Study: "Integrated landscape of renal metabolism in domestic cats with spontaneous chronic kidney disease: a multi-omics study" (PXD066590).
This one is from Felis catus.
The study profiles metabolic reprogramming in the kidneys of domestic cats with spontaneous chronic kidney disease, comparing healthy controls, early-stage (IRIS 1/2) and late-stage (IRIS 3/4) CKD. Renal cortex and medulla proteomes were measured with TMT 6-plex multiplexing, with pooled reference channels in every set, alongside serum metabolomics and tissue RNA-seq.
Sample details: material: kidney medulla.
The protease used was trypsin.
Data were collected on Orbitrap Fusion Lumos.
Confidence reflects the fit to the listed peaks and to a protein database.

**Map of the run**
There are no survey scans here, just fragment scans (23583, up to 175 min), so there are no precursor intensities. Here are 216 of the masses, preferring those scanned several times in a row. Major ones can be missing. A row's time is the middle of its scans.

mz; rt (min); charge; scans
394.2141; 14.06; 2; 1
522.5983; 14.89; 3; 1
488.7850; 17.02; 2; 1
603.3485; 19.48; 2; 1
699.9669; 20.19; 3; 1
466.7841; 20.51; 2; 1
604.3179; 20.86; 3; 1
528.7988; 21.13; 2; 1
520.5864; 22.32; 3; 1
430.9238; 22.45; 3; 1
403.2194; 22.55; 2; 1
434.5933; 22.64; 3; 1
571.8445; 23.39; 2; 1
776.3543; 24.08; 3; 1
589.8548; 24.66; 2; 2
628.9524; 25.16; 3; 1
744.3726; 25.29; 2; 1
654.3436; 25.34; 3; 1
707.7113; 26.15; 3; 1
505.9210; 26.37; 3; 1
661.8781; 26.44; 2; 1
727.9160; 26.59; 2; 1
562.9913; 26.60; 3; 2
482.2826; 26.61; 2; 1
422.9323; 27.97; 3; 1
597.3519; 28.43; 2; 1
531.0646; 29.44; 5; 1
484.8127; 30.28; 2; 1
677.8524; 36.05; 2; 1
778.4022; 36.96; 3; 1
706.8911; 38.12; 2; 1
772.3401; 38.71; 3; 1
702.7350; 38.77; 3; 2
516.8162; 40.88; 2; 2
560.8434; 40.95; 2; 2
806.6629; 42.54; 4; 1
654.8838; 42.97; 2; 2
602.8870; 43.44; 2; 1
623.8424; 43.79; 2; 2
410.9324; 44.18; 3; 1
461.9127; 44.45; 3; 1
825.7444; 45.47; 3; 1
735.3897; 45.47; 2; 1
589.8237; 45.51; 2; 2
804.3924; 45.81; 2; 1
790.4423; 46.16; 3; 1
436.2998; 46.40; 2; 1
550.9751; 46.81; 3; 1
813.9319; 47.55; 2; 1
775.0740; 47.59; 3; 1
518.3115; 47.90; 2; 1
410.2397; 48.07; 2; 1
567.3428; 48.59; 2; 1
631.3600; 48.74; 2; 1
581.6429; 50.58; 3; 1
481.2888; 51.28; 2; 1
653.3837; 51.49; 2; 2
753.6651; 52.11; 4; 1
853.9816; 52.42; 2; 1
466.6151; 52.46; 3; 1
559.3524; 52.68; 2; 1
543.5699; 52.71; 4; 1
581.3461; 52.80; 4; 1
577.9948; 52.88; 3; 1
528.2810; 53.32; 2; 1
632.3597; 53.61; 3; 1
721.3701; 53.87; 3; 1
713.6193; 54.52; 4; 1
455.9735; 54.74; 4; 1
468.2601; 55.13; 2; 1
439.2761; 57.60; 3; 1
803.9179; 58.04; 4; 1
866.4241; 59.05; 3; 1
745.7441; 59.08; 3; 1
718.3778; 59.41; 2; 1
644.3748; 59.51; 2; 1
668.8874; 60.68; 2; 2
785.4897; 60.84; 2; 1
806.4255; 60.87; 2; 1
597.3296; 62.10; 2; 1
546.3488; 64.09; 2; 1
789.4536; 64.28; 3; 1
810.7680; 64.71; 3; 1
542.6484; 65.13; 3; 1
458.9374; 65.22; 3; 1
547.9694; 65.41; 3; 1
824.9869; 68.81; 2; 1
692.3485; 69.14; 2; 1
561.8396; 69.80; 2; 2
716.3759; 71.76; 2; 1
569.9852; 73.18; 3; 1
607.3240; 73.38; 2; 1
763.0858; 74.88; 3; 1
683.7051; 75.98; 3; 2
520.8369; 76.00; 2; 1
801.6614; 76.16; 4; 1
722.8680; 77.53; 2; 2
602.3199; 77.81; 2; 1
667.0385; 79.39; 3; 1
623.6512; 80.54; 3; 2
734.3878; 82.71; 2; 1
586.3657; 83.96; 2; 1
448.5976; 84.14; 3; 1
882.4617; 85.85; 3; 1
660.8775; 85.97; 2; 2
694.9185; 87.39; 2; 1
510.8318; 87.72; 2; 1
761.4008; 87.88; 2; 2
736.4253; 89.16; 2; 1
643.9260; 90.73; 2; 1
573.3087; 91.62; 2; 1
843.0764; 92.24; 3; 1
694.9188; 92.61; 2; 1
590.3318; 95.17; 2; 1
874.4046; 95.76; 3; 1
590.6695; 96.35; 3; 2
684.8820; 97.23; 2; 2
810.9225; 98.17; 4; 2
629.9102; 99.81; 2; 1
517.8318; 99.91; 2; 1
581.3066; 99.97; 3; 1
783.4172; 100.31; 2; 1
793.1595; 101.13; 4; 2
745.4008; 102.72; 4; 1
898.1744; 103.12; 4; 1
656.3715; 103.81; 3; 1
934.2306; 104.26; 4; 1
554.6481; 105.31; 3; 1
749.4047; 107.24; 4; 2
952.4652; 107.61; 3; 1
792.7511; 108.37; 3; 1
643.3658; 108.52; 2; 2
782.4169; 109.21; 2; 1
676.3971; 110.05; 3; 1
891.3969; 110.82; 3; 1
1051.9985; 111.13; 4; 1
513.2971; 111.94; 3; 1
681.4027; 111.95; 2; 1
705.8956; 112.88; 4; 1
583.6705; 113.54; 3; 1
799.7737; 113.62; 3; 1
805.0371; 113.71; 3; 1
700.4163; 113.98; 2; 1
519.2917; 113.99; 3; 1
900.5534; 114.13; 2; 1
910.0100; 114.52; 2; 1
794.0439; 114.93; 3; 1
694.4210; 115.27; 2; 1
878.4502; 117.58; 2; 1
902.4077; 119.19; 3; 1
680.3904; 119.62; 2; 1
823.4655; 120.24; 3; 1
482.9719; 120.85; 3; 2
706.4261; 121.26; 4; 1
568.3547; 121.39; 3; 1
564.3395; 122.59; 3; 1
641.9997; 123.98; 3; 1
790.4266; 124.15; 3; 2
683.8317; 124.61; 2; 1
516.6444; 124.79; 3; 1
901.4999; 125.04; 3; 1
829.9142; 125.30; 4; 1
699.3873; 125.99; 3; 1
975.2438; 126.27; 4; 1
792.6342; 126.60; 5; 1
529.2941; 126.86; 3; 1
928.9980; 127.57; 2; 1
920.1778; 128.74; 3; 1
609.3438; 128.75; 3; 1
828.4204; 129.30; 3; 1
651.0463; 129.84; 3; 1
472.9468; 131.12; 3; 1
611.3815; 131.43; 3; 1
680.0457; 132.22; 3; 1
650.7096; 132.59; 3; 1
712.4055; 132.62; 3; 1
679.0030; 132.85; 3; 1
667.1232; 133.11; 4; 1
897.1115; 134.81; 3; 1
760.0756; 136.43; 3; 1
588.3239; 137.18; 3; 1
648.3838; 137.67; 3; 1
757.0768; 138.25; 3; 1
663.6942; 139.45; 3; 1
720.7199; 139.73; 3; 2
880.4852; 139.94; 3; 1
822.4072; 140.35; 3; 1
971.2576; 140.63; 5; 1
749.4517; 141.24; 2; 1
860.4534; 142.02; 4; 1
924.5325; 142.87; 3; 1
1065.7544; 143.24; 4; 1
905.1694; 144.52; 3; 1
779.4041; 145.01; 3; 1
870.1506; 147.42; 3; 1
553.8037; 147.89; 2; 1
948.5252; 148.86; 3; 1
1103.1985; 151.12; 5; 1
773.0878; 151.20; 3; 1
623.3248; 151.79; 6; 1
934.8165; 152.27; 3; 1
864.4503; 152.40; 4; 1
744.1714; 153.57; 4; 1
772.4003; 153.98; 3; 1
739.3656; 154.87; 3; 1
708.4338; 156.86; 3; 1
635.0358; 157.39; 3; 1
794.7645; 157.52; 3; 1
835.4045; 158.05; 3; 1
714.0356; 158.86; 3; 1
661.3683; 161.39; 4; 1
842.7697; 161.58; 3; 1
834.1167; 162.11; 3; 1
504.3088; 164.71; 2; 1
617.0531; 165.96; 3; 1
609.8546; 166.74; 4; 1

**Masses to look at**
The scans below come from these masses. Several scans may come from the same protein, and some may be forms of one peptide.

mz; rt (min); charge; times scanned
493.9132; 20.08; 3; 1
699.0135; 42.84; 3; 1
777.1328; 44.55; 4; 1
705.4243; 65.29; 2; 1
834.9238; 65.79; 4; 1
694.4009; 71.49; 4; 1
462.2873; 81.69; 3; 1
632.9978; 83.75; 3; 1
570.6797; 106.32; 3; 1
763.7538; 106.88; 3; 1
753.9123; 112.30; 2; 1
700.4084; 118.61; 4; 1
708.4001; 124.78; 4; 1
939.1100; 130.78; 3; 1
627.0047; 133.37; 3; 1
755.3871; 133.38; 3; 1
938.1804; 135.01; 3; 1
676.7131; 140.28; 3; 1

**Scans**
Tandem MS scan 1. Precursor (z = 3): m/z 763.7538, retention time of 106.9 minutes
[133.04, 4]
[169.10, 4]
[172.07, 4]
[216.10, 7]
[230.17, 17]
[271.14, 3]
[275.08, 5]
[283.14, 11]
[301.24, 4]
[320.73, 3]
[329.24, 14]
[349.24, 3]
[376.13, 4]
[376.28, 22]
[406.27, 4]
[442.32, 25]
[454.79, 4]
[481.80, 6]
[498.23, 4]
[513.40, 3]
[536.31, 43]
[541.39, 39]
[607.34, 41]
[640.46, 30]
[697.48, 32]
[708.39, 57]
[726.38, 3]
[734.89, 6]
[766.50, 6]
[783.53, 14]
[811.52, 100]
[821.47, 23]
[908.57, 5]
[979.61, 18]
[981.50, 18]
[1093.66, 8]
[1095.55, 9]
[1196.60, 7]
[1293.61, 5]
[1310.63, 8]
Peaks accounted for:
| m/z | ion |
|---|---|
| 133.04 | C(cam) immonium |
| 169.10 | int(PA) |
| 172.07 | int(GN) |
| 216.10 | int(NT) |
| 230.17 | whole tag |
| 271.14 | int(VGN) |
| 275.08 | int(NC(cam)) |
| 283.14 | int(NPA) |
| 301.24 | a1 |
| 329.24 | b1 |
| 376.13 | int(TNC(cam)) |
| 376.28 | y1 |
| 442.32 | b2 |
| 498.23 | int(PANTN) |
| 513.40 | a3 |
| 536.31 | y2 |
| 541.39 | b3 |
| 607.34 | y3 |
| 640.46 | b4 |
| 697.48 | b5 |
| 708.39 | y4 |
| 783.53 | a6 |
| 811.52 | b6 |
| 821.47 | y5 |
| 908.57 | b7 |
| 979.61 | b8 |
| 981.50 | y6 |
| 1093.66 | b9 |
| 1095.55 | y7 |
| 1196.60 | y8 |
| 1293.61 | y9-NH3 |
| 1310.63 | y9 |
Sequence: (tmt)-VIVVGNPANTNC(cam)LTAC(cam)K(tmt) - near certain
From: Malate dehydrogenase, cytoplasmic (MDH1, Q7YRU4)

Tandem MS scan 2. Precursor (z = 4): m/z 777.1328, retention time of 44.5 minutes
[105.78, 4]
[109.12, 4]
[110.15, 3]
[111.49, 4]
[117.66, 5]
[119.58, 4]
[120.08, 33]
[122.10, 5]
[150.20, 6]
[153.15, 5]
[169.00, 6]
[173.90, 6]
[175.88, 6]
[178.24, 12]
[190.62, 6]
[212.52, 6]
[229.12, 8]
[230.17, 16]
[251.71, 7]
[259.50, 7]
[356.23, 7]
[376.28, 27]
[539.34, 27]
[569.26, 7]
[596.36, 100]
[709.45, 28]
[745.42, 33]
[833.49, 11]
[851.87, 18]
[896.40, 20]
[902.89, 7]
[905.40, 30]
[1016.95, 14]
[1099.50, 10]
Peaks accounted for:
| m/z | ion |
|---|---|
| 120.08 | F immonium |
| 229.12 | b2 |
| 230.17 | whole tag |
| 376.28 | y1 |
| 539.34 | y2 |
| 596.36 | y3 |
| 709.45 | y4 |
| 896.40 | b19-H2O^2+ |
| 905.40 | b19^2+ |
| 1016.95 | b22-H2O^2+ |
| 1099.50 | b23^2+ |
Sequence: IDSDGGVSTNHTSHAASTAPSGFAGAIGYK(tmt) - toss-up
From: Ketoreductase domain-containing protein (HSD17B4, A0ABI7YJ45), if the peptide is right

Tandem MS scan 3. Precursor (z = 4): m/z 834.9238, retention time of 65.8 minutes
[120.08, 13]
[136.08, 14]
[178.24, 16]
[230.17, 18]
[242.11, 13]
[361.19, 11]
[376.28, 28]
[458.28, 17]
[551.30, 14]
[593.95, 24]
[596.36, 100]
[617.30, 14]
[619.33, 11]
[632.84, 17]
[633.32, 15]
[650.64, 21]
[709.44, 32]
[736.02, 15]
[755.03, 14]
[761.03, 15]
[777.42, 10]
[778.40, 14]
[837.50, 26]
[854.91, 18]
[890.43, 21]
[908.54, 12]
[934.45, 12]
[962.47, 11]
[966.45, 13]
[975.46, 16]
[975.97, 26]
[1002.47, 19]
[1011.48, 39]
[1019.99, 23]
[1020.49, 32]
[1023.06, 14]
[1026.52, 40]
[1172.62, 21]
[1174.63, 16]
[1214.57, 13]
Peaks accounted for:
| m/z | ion |
|---|---|
| 120.08 | F immonium |
| 136.08 | Y immonium |
| 230.17 | whole tag |
| 242.11 | int(PSG) |
| 376.28 | y1 |
| 458.28 | b2 |
| 593.95 | b16^3+ |
| 596.36 | y3 |
| 709.44 | y4 |
| 837.50 | y6 |
| 854.91 | b15^2+ |
| 890.43 | b16^2+ |
| 908.54 | y7 |
| 975.46 | b18-H2O^2+ |
| 975.97 | b18-H2O^2+ isotope |
| 1011.48 | b19-NH3^2+ |
| 1019.99 | b19^2+ |
| 1020.49 | b19^2+ isotope |
Sequence: (tmt)-IDSDGGVSTNHTSHAASTAPSGFAGAIGYK(tmt) at M+2 - very likely
From: Ketoreductase domain-containing protein (HSD17B4, A0ABI7YJ45)

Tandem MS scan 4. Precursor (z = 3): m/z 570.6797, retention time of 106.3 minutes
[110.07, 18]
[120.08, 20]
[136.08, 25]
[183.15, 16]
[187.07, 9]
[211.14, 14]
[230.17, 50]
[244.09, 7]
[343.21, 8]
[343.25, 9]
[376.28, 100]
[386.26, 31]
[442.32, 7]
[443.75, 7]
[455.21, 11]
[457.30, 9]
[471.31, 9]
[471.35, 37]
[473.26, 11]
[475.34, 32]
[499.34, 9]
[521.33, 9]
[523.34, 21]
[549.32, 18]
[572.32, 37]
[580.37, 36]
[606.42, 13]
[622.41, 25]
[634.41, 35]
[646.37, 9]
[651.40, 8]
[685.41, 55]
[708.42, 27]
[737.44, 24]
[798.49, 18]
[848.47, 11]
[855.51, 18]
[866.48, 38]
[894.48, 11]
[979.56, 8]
Peaks accounted for:
| m/z | ion |
|---|---|
| 120.08 | F immonium |
| 136.08 | Y immonium |
| 183.15 | int(PL-CO) |
| 211.14 | int(PL) |
| 230.17 | whole tag |
| 376.28 | y1 |
| 455.21 | int(PLED) |
| 471.35 | b2 |
| 475.34 | y2 |
| 521.33 | int(K(tmt)Y) |
| 606.42 | a3 |
| 622.41 | y3 |
| 634.41 | b3 |
| 737.44 | y4 |
| 848.47 | y5-H2O |
| 855.51 | parent^2+ |
| 866.48 | y5 |
| 979.56 | y6 |
Sequence: LK(tmt)YPLEDFVK(tmt) - near certain
From: 4-aminobutyrate aminotransferase, mitochondrial (ABAT, A0ABI7WQ92)

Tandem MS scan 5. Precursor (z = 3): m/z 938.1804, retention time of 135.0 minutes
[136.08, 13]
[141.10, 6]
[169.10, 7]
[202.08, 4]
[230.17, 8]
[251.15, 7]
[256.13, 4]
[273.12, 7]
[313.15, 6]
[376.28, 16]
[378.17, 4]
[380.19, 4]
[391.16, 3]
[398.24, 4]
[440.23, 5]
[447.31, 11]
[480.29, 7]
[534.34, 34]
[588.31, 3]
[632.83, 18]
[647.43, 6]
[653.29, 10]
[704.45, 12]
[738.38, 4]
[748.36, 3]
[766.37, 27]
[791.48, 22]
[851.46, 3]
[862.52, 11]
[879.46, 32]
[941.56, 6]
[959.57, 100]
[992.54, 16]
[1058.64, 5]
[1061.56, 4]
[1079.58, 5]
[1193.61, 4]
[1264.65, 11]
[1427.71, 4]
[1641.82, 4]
Peaks accounted for:
| m/z | ion |
|---|---|
| 136.08 | Y immonium |
| 141.10 | int(PA-CO) |
| 169.10 | int(PA) |
| 202.08 | int(SN) |
| 230.17 | whole tag |
| 251.15 | b2 |
| 256.13 | int(PAS) |
| 273.12 | int(SNA) |
| 313.15 | int(PASG) |
| 376.28 | y1 |
| 378.17 | int(YVD) |
| 380.19 | b3 |
| 440.23 | b8^2+ |
| 447.31 | y2 |
| 480.29 | y8^2+ |
| 534.34 | y3 |
| 588.31 | b11-H2O^2+ |
| 632.83 | b12^2+ |
| 647.43 | y4 |
| 653.29 | b6 |
| 704.45 | y5 |
| 738.38 | a7 |
| 748.36 | b7-H2O |
| 766.37 | b7 |
| 791.48 | y6 |
| 851.46 | a8 |
| 862.52 | y7 |
| 879.46 | b8 |
| 941.56 | y8-H2O |
| 959.57 | y8 |
| 992.54 | b9 |
| 1058.64 | y9 |
| 1061.56 | b10-H2O |
| 1079.58 | b10 |
| 1193.61 | b11 |
| 1264.65 | b12 |
| 1427.71 | b13 |
| 1641.82 | b15 |
Sequence: IHETGDIIISNAYVDLVPASGISAK(tmt) - near certain
From: Ketoreductase domain-containing protein (HSD17B4, A0ABI7YJ45)

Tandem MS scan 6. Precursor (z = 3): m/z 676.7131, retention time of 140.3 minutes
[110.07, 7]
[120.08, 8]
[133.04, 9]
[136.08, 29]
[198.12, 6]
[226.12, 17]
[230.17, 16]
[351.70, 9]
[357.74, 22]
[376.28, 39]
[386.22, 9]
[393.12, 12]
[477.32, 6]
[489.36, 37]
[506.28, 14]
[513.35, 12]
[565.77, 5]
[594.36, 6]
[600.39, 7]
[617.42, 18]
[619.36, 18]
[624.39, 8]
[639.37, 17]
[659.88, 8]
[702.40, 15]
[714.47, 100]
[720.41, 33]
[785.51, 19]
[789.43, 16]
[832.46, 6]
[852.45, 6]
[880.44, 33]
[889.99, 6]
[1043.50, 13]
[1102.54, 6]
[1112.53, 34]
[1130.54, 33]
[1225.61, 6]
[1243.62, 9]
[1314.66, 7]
Peaks accounted for:
| m/z | ion |
|---|---|
| 120.08 | F immonium |
| 133.04 | C(cam) immonium |
| 136.08 | Y immonium |
| 198.12 | int(PQ-CO) |
| 226.12 | int(PQ) |
| 230.17 | whole tag |
| 357.74 | y4^2+ |
| 376.28 | y1 |
| 489.36 | y2 |
| 506.28 | b2 |
| 600.39 | y3-NH3 |
| 617.42 | y3 |
| 619.36 | b3 |
| 702.40 | b4-H2O |
| 714.47 | y4 |
| 720.41 | b4 |
| 785.51 | y5 |
| 852.45 | a5 |
| 880.44 | b5 |
| 1043.50 | b6 |
| 1102.54 | a7 |
| 1112.53 | b7-H2O |
| 1130.54 | b7 |
| 1225.61 | b8-H2O |
| 1243.62 | b8 |
| 1314.66 | b9 |
Sequence: (tmt)-FELTC(cam)YSLAPQIK(tmt) - near certain
From: argininosuccinate synthase (ASS1, A0ABI7Y4R5)

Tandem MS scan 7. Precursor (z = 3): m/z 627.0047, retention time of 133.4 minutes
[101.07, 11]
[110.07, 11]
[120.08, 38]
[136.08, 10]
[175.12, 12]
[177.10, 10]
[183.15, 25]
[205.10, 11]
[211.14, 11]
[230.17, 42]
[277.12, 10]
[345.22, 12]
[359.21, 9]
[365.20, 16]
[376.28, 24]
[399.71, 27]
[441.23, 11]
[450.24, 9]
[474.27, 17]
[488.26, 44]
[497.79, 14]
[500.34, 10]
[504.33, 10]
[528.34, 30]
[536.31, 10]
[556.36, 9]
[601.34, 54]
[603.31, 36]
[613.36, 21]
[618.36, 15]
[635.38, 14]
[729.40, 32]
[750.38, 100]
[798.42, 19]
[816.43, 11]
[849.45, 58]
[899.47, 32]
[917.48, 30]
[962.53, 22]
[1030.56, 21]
Peaks accounted for:
| m/z | ion |
|---|---|
| 101.07 | Q immonium |
| 120.08 | F immonium |
| 175.12 | y1 |
| 230.17 | whole tag |
| 277.12 | int(FE) |
| 345.22 | y3 |
| 359.21 | b1 |
| 474.27 | y4 |
| 488.26 | b2 |
| 601.34 | b3 |
| 603.31 | y5 |
| 729.40 | b4 |
| 750.38 | y6 |
| 798.42 | b5-H2O |
| 816.43 | b5 |
| 849.45 | y7 |
| 899.47 | b6-H2O |
| 917.48 | b6 |
| 962.53 | y8 |
| 1030.56 | b7 |
Sequence: (tmt)-EELQSTLVFEEIGR - near certain
From: Ketoreductase domain-containing protein (HSD17B4, A0ABI7YJ45)

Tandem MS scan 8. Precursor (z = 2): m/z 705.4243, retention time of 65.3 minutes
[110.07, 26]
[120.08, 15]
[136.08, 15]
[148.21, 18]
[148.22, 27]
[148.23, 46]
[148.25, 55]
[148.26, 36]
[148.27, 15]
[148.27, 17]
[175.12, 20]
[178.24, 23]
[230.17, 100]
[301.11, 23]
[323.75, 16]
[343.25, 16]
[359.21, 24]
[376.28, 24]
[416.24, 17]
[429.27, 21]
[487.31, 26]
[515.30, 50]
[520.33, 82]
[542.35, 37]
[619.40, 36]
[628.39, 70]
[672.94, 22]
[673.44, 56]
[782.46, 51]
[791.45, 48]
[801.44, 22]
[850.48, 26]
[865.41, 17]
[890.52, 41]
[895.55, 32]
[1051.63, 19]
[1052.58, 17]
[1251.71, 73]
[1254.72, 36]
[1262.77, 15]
Peaks accounted for:
| m/z | ion |
|---|---|
| 136.08 | Y immonium |
| 230.17 | whole tag |
| 359.21 | b1 |
| 376.28 | y1 |
| 416.24 | b2 |
| 487.31 | a3 |
| 515.30 | b3 |
| 520.33 | y3 |
| 619.40 | y4 |
| 628.39 | b4 |
| 782.46 | y5 |
| 791.45 | b5 |
| 890.52 | b6 |
| 895.55 | y6 |
| 1051.63 | y8 |
Sequence: (tmt)-EGVLYVGSK(tmt) - near certain
From: Alpha-synuclein (SNCA, A0ABI7Y1E3)

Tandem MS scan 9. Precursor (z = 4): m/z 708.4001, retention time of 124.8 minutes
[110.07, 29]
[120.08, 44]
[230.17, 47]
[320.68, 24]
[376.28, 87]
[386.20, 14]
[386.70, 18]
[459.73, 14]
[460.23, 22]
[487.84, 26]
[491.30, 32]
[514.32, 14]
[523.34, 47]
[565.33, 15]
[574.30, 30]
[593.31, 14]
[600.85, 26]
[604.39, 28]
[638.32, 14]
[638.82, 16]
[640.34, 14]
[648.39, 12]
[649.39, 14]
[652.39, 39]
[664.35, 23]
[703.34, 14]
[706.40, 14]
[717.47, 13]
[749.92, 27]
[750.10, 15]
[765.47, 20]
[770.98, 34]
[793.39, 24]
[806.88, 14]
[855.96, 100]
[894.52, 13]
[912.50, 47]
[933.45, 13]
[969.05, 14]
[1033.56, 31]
Peaks accounted for:
| m/z | ion |
|---|---|
| 120.08 | F immonium |
| 230.17 | whole tag |
| 376.28 | y1 |
| 523.34 | y2 |
| 565.33 | b6^2+ |
| 574.30 | b3 |
| 600.85 | b7^2+ |
| 652.39 | y3 |
| 706.40 | b9^2+ |
| 749.92 | b10^2+ |
| 765.47 | y4 |
| 855.96 | b12^2+ |
| 894.52 | y5 |
| 912.50 | b13^2+ |
| 969.05 | b14^2+ |
| 1033.56 | b15^2+ |
Sequence: (tmt)-TQDPTK(tmt)APNSPDILEIEFK(tmt) - near certain
From: argininosuccinate synthase (ASS1, A0ABI7Y4R5)

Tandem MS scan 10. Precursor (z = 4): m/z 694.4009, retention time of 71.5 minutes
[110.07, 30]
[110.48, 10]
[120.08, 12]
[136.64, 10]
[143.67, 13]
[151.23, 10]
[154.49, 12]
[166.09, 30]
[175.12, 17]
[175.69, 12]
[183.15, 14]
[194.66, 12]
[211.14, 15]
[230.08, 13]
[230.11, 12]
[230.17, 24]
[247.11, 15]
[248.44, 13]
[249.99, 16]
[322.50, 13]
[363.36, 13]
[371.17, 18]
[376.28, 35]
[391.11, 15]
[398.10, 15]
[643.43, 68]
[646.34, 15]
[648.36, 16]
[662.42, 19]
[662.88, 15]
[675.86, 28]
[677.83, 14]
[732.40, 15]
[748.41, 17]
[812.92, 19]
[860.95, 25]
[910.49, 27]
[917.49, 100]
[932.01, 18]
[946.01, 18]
Peaks accounted for:
| m/z | ion |
|---|---|
| 230.17 | whole tag |
| 376.28 | y1 |
| 643.43 | y4 |
| 646.34 | b9^2+ |
| 860.95 | b13^2+ |
| 910.49 | b14^2+ |
| 946.01 | b15^2+ |
Sequence: YREALEK(tmt)GDVTTQVALQPGLK(tmt) - very likely
From: Superoxide dismutase (SOD2, A0ABI7Z3P6)

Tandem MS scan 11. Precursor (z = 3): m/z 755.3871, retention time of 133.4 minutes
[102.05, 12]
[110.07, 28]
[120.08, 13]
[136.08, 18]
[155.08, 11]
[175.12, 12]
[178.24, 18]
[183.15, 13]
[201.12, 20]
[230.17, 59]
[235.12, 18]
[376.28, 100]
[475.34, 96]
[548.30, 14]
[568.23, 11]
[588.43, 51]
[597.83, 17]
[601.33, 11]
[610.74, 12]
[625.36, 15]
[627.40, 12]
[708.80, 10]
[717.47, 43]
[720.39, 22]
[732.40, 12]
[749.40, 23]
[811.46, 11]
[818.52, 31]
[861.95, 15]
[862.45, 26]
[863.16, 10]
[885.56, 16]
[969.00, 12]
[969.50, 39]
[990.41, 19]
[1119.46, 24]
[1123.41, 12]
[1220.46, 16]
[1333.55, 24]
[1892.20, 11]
Peaks accounted for:
| m/z | ion |
|---|---|
| 102.05 | E immonium |
| 110.07 | H immonium |
| 120.08 | F immonium |
| 136.08 | Y immonium |
| 183.15 | a2 |
| 230.17 | whole tag |
| 235.12 | int(PH) |
| 376.28 | y1 |
| 475.34 | y2 |
| 588.43 | y3 |
| 717.47 | y4 |
| 818.52 | y5 |
| 990.41 | b8 |
| 1119.46 | b9 |
| 1333.55 | b11 |
Sequence: IPHFGYC(cam)DEVDLTELVK(tmt) - near certain
From: Dihydrolipoamide acetyltransferase component of pyruvate dehydrogenase complex (DBT, A0ABI7YYP4)

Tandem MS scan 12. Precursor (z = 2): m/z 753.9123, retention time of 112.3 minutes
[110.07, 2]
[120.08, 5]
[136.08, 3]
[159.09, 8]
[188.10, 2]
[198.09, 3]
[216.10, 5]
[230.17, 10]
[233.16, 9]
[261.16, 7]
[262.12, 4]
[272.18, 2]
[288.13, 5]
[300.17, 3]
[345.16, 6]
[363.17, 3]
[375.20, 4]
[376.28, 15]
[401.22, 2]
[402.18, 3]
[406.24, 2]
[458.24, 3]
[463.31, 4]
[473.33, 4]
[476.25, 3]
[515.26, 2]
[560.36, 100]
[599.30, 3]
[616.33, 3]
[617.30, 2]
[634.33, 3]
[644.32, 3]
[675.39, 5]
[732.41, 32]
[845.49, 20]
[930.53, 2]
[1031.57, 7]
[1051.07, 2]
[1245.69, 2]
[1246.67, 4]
Peaks accounted for:
| m/z | ion |
|---|---|
| 120.08 | F immonium |
| 159.09 | W immonium |
| 188.10 | int(NT-CO) |
| 198.09 | int(NT-H2O) |
| 216.10 | int(NT) |
| 230.17 | whole tag |
| 233.16 | a2 |
| 261.16 | b2 |
| 262.12 | int(FN) |
| 272.18 | int(WL-CO) |
| 288.13 | int(TW) |
| 300.17 | int(WL) |
| 345.16 | int(FNT-H2O) |
| 363.17 | int(FNT) |
| 375.20 | b3 |
| 376.28 | y1 |
| 401.22 | int(TWL) |
| 402.18 | int(NTW) |
| 458.24 | b4-H2O |
| 463.31 | y2 |
| 476.25 | b4 |
| 515.26 | int(NTWL) |
| 560.36 | y3 |
| 644.32 | b5-H2O |
| 675.39 | y4 |
| 732.41 | y5 |
| 845.49 | y6 |
| 1031.57 | y7 |
| 1246.67 | y9 |
Sequence: IFNTWLGDPSK(tmt) - near certain
From: 4-aminobutyrate aminotransferase, mitochondrial (ABAT, A0ABI7WQ92)

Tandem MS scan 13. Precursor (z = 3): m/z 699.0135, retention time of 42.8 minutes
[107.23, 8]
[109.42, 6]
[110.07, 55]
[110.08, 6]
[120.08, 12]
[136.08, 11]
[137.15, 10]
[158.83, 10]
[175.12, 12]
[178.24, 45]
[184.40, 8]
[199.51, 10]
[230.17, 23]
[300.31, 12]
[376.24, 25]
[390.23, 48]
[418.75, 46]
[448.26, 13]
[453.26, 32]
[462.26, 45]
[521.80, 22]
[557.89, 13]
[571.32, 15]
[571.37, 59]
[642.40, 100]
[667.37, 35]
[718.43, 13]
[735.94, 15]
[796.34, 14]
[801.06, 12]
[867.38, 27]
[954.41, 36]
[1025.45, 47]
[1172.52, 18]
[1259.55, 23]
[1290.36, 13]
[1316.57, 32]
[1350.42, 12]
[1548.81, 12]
Peaks accounted for:
| m/z | ion |
|---|---|
| 110.07 | H immonium |
| 120.08 | F immonium |
| 175.12 | y1 |
| 230.17 | whole tag |
| 390.23 | b5^2+ |
| 418.75 | b6^2+ |
| 453.26 | b7-H2O^2+ |
| 462.26 | b7^2+ |
| 571.32 | b9^2+ |
| 571.37 | b3 |
| 642.40 | b4 |
| 796.34 | y6 |
| 867.38 | y7 |
| 954.41 | y8 |
| 1025.45 | y9 |
| 1172.52 | y10 |
| 1259.55 | y11 |
| 1316.57 | y12 |
Sequence: (tmt)-LVEAHGSFASATC(cam)TVC(cam)R - near certain
From: Deacetylase sirtuin-type domain-containing protein (SIRT3, A0ABI7W4V8)

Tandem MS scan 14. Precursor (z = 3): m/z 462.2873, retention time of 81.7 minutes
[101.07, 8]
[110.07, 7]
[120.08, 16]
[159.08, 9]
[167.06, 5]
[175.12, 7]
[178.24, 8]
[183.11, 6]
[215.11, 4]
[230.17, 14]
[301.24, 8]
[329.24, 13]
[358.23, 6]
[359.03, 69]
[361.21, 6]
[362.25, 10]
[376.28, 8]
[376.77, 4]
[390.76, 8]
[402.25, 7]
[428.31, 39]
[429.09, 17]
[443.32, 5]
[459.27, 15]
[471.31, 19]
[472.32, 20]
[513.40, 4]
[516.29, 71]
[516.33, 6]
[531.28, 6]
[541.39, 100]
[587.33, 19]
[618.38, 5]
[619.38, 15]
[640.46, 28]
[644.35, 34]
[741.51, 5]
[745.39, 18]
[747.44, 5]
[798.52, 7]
Peaks accounted for:
| m/z | ion |
|---|---|
| 159.08 | int(TG) |
| 175.12 | y1 |
| 215.11 | y2-NH3 |
| 230.17 | whole tag |
| 301.24 | a1 |
| 329.24 | b1 |
| 402.25 | y4 |
| 428.31 | b2 |
| 459.27 | y5 |
| 513.40 | a3 |
| 516.29 | y6 |
| 541.39 | b3 |
| 587.33 | y7 |
| 640.46 | b4 |
| 644.35 | y8 |
| 741.51 | b5 |
| 745.39 | y9 |
| 798.52 | b6 |
Sequence: (tmt)-VVLVTGAGGGLGR - near certain
From: Ketoreductase domain-containing protein (HSD17B4, A0ABI7YJ45)

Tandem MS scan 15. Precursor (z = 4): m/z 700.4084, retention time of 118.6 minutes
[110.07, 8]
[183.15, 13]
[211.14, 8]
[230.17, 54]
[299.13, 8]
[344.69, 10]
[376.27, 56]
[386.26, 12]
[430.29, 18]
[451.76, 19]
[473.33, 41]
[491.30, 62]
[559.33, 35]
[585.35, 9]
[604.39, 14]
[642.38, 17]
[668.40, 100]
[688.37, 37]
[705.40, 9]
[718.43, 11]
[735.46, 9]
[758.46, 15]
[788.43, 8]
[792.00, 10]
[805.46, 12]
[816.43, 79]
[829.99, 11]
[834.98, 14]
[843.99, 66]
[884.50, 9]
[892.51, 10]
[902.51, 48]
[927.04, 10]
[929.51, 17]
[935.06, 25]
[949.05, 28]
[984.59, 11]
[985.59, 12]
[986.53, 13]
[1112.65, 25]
Peaks accounted for:
| m/z | ion |
|---|---|
| 183.15 | int(PI-CO) |
| 211.14 | int(PI) |
| 230.17 | whole tag |
| 299.13 | int(PSN) |
| 376.27 | y1 |
| 430.29 | b2 |
| 451.76 | y6^2+ |
| 491.30 | y2 |
| 559.33 | b3 |
| 604.39 | y3 |
| 688.37 | b4 |
| 718.43 | y4 |
| 735.46 | y9^2+ |
| 788.43 | y5-NH3 |
| 792.00 | y10^2+ |
| 805.46 | y5 |
| 816.43 | b5 |
| 834.98 | b11-H2O^2+ |
| 843.99 | b11^2+ |
| 884.50 | y6-H2O |
| 892.51 | b12^2+ |
| 902.51 | y6 |
| 927.04 | y13-NH3^2+ |
| 929.51 | b6 |
| 949.05 | b13^2+ |
| 986.53 | b7 |
| 1112.65 | y8 |
Sequence: (tmt)-SIEEQLGTEIK(tmt)PIPSNIDK(tmt) - near certain
From: RNA helicase (DDX6, A0ABI7XQP8)

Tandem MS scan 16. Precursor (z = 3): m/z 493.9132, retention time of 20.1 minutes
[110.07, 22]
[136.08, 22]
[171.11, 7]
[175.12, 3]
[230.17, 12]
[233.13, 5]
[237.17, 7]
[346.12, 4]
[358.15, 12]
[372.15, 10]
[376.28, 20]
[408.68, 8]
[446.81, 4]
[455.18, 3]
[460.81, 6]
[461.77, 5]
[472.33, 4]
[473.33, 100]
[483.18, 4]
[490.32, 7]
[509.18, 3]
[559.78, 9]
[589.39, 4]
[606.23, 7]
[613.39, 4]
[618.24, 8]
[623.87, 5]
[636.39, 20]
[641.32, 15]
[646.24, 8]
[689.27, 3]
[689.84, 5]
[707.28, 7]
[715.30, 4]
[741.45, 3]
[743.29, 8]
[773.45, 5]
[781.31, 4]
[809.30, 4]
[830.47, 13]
Peaks accounted for:
| m/z | ion |
|---|---|
| 110.07 | H immonium |
| 136.08 | Y immonium |
| 171.11 | a2 |
| 230.17 | whole tag |
| 237.17 | y2^2+ |
| 346.12 | int(C(cam)NA) |
| 376.28 | y1 |
| 473.33 | y2 |
| 483.18 | int(C(cam)NAH) |
| 509.18 | int(YC(cam)NA) |
| 559.78 | y7^2+ |
| 606.23 | int(PYC(cam)NA) |
| 636.39 | y3 |
| 641.32 | y8^2+ |
| 689.27 | b6-H2O |
| 689.84 | y9^2+ |
| 707.28 | b6 |
| 743.29 | int(PYC(cam)NAH) |
| 773.45 | y4 |
Sequence: TPYC(cam)NAHYPK(tmt) - near certain
From: LIM and SH3 domain protein 1 (LASP1, A0ABI8AEI0)

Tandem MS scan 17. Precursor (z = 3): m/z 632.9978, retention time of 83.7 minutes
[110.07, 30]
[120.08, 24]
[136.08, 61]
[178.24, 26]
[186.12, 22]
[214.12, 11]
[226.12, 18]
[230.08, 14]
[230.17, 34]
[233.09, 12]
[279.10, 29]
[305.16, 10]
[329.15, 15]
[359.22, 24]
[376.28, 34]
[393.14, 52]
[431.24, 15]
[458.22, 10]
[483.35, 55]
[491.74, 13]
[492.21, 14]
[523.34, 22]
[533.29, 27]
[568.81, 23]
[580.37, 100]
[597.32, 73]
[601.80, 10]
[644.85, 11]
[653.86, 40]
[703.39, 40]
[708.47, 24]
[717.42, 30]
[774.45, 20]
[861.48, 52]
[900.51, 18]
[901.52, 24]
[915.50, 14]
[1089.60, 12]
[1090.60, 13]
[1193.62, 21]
Peaks accounted for:
| m/z | ion |
|---|---|
| 110.07 | H immonium |
| 120.08 | F immonium |
| 136.08 | Y immonium |
| 186.12 | int(NV-CO) |
| 214.12 | int(NV) |
| 230.08 | int(DN) |
| 230.17 | whole tag |
| 279.10 | b2 |
| 329.15 | int(DNV) |
| 359.22 | y4^2+ |
| 376.28 | y1 |
| 393.14 | b3 |
| 431.24 | y6^2+ |
| 492.21 | b4 |
| 523.34 | y2 |
| 533.29 | y8^2+ |
| 568.81 | y9^2+ |
| 580.37 | y3 |
| 597.32 | y10^2+ |
| 644.85 | y11-H2O^2+ |
| 653.86 | y11^2+ |
| 703.39 | y12^2+ |
| 717.42 | y4 |
| 774.45 | y5 |
| 861.48 | y6 |
| 1193.62 | y10 |
Sequence: YDNVVIGAGFSGHGFK(tmt) - near certain
From: FAD dependent oxidoreductase domain-containing protein (PIPOX, A0ABI8ALK1)

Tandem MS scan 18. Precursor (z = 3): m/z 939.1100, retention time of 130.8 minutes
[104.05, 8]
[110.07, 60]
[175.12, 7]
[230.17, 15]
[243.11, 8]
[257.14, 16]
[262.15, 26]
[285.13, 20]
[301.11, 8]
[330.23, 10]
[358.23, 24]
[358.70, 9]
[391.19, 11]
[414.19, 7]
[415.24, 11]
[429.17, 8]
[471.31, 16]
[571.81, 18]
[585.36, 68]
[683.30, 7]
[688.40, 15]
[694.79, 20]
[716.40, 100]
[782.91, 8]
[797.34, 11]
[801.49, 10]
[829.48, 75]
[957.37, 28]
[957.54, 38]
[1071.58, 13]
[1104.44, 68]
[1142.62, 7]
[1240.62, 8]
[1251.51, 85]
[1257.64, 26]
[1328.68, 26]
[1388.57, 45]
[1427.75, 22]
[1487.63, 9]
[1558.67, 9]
Peaks accounted for:
| m/z | ion |
|---|---|
| 104.05 | M immonium |
| 110.07 | H immonium |
| 175.12 | y1 |
| 230.17 | whole tag |
| 243.11 | int(QN) |
| 257.14 | int(HF-CO) |
| 262.15 | y2 |
| 285.13 | int(HF) |
| 301.11 | int(NAD) |
| 330.23 | a1 |
| 358.23 | b1 |
| 391.19 | y3 |
| 429.17 | int(QNAD) |
| 471.31 | b2 |
| 585.36 | b3 |
| 683.30 | y5 |
| 688.40 | a4 |
| 694.79 | y10^2+ |
| 716.40 | b4 |
| 782.91 | b12^2+ |
| 797.34 | y6 |
| 801.49 | a5 |
| 829.48 | b5 |
| 957.37 | y7 |
| 957.54 | b6 |
| 1071.58 | b7 |
| 1104.44 | y8 |
| 1142.62 | b8 |
| 1240.62 | b9-NH3 |
| 1251.51 | y9 |
| 1257.64 | b9 |
| 1328.68 | b10 |
| 1388.57 | y10 |
| 1427.75 | b11 |
| 1487.63 | y11 |
| 1558.67 | y12 |
Sequence: (tmt)-QLNMIQNADAVHFFC(cam)NYEESR - near certain
From: 4-aminobutyrate aminotransferase, mitochondrial (ABAT, A0ABI7WQ92)

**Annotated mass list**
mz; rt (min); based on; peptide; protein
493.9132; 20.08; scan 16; TPYC(cam)NAHYPK(tmt); LASP1
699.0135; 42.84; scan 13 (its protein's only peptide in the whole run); (tmt)-LVEAHGSFASATC(cam)TVC(cam)R; SIRT3 (rests on one peptide)
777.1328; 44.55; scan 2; IDSDGGVSTNHTSHAASTAPSGFAGAIGYK(tmt) (uncertain); HSD17B4, if the peptide is right
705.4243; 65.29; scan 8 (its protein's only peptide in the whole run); (tmt)-EGVLYVGSK(tmt); SNCA (rests on one peptide)
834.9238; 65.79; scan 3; (tmt)-IDSDGGVSTNHTSHAASTAPSGFAGAIGYK(tmt) at M+2; HSD17B4
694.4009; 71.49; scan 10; YREALEK(tmt)GDVTTQVALQPGLK(tmt); SOD2
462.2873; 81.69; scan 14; (tmt)-VVLVTGAGGGLGR; HSD17B4
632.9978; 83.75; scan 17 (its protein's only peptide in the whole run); YDNVVIGAGFSGHGFK(tmt); PIPOX (rests on one peptide)
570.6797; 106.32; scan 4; LK(tmt)YPLEDFVK(tmt); ABAT
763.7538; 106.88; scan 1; (tmt)-VIVVGNPANTNC(cam)LTAC(cam)K(tmt); MDH1
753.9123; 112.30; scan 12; IFNTWLGDPSK(tmt); ABAT
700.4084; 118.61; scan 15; (tmt)-SIEEQLGTEIK(tmt)PIPSNIDK(tmt); DDX6
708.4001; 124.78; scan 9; (tmt)-TQDPTK(tmt)APNSPDILEIEFK(tmt); ASS1
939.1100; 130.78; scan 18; (tmt)-QLNMIQNADAVHFFC(cam)NYEESR; ABAT
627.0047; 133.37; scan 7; (tmt)-EELQSTLVFEEIGR; HSD17B4
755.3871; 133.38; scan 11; IPHFGYC(cam)DEVDLTELVK(tmt); DBT
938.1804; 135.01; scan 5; IHETGDIIISNAYVDLVPASGISAK(tmt); HSD17B4
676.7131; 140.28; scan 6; (tmt)-FELTC(cam)YSLAPQIK(tmt); ASS1

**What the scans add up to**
- Scans 3, 5, 7 and 14: 4 peptides of Ketoreductase domain-containing protein (HSD17B4, A0ABI7YJ45). These scans cover residues 11-23, 302-331, 566-590 and 596-609 of its 712 residues. Scan 2 may belong here too.
- Scans 4, 12 and 18: 3 peptides of 4-aminobutyrate aminotransferase, mitochondrial (ABAT, A0ABI7WQ92). These scans cover residues 61-81, 251-260 and 378-388 of its 500 residues.
- Scans 6 and 9: 2 peptides of argininosuccinate synthase (ASS1, A0ABI7Y4R5). These scans cover residues 179-191 and 261-279 of its 463 residues.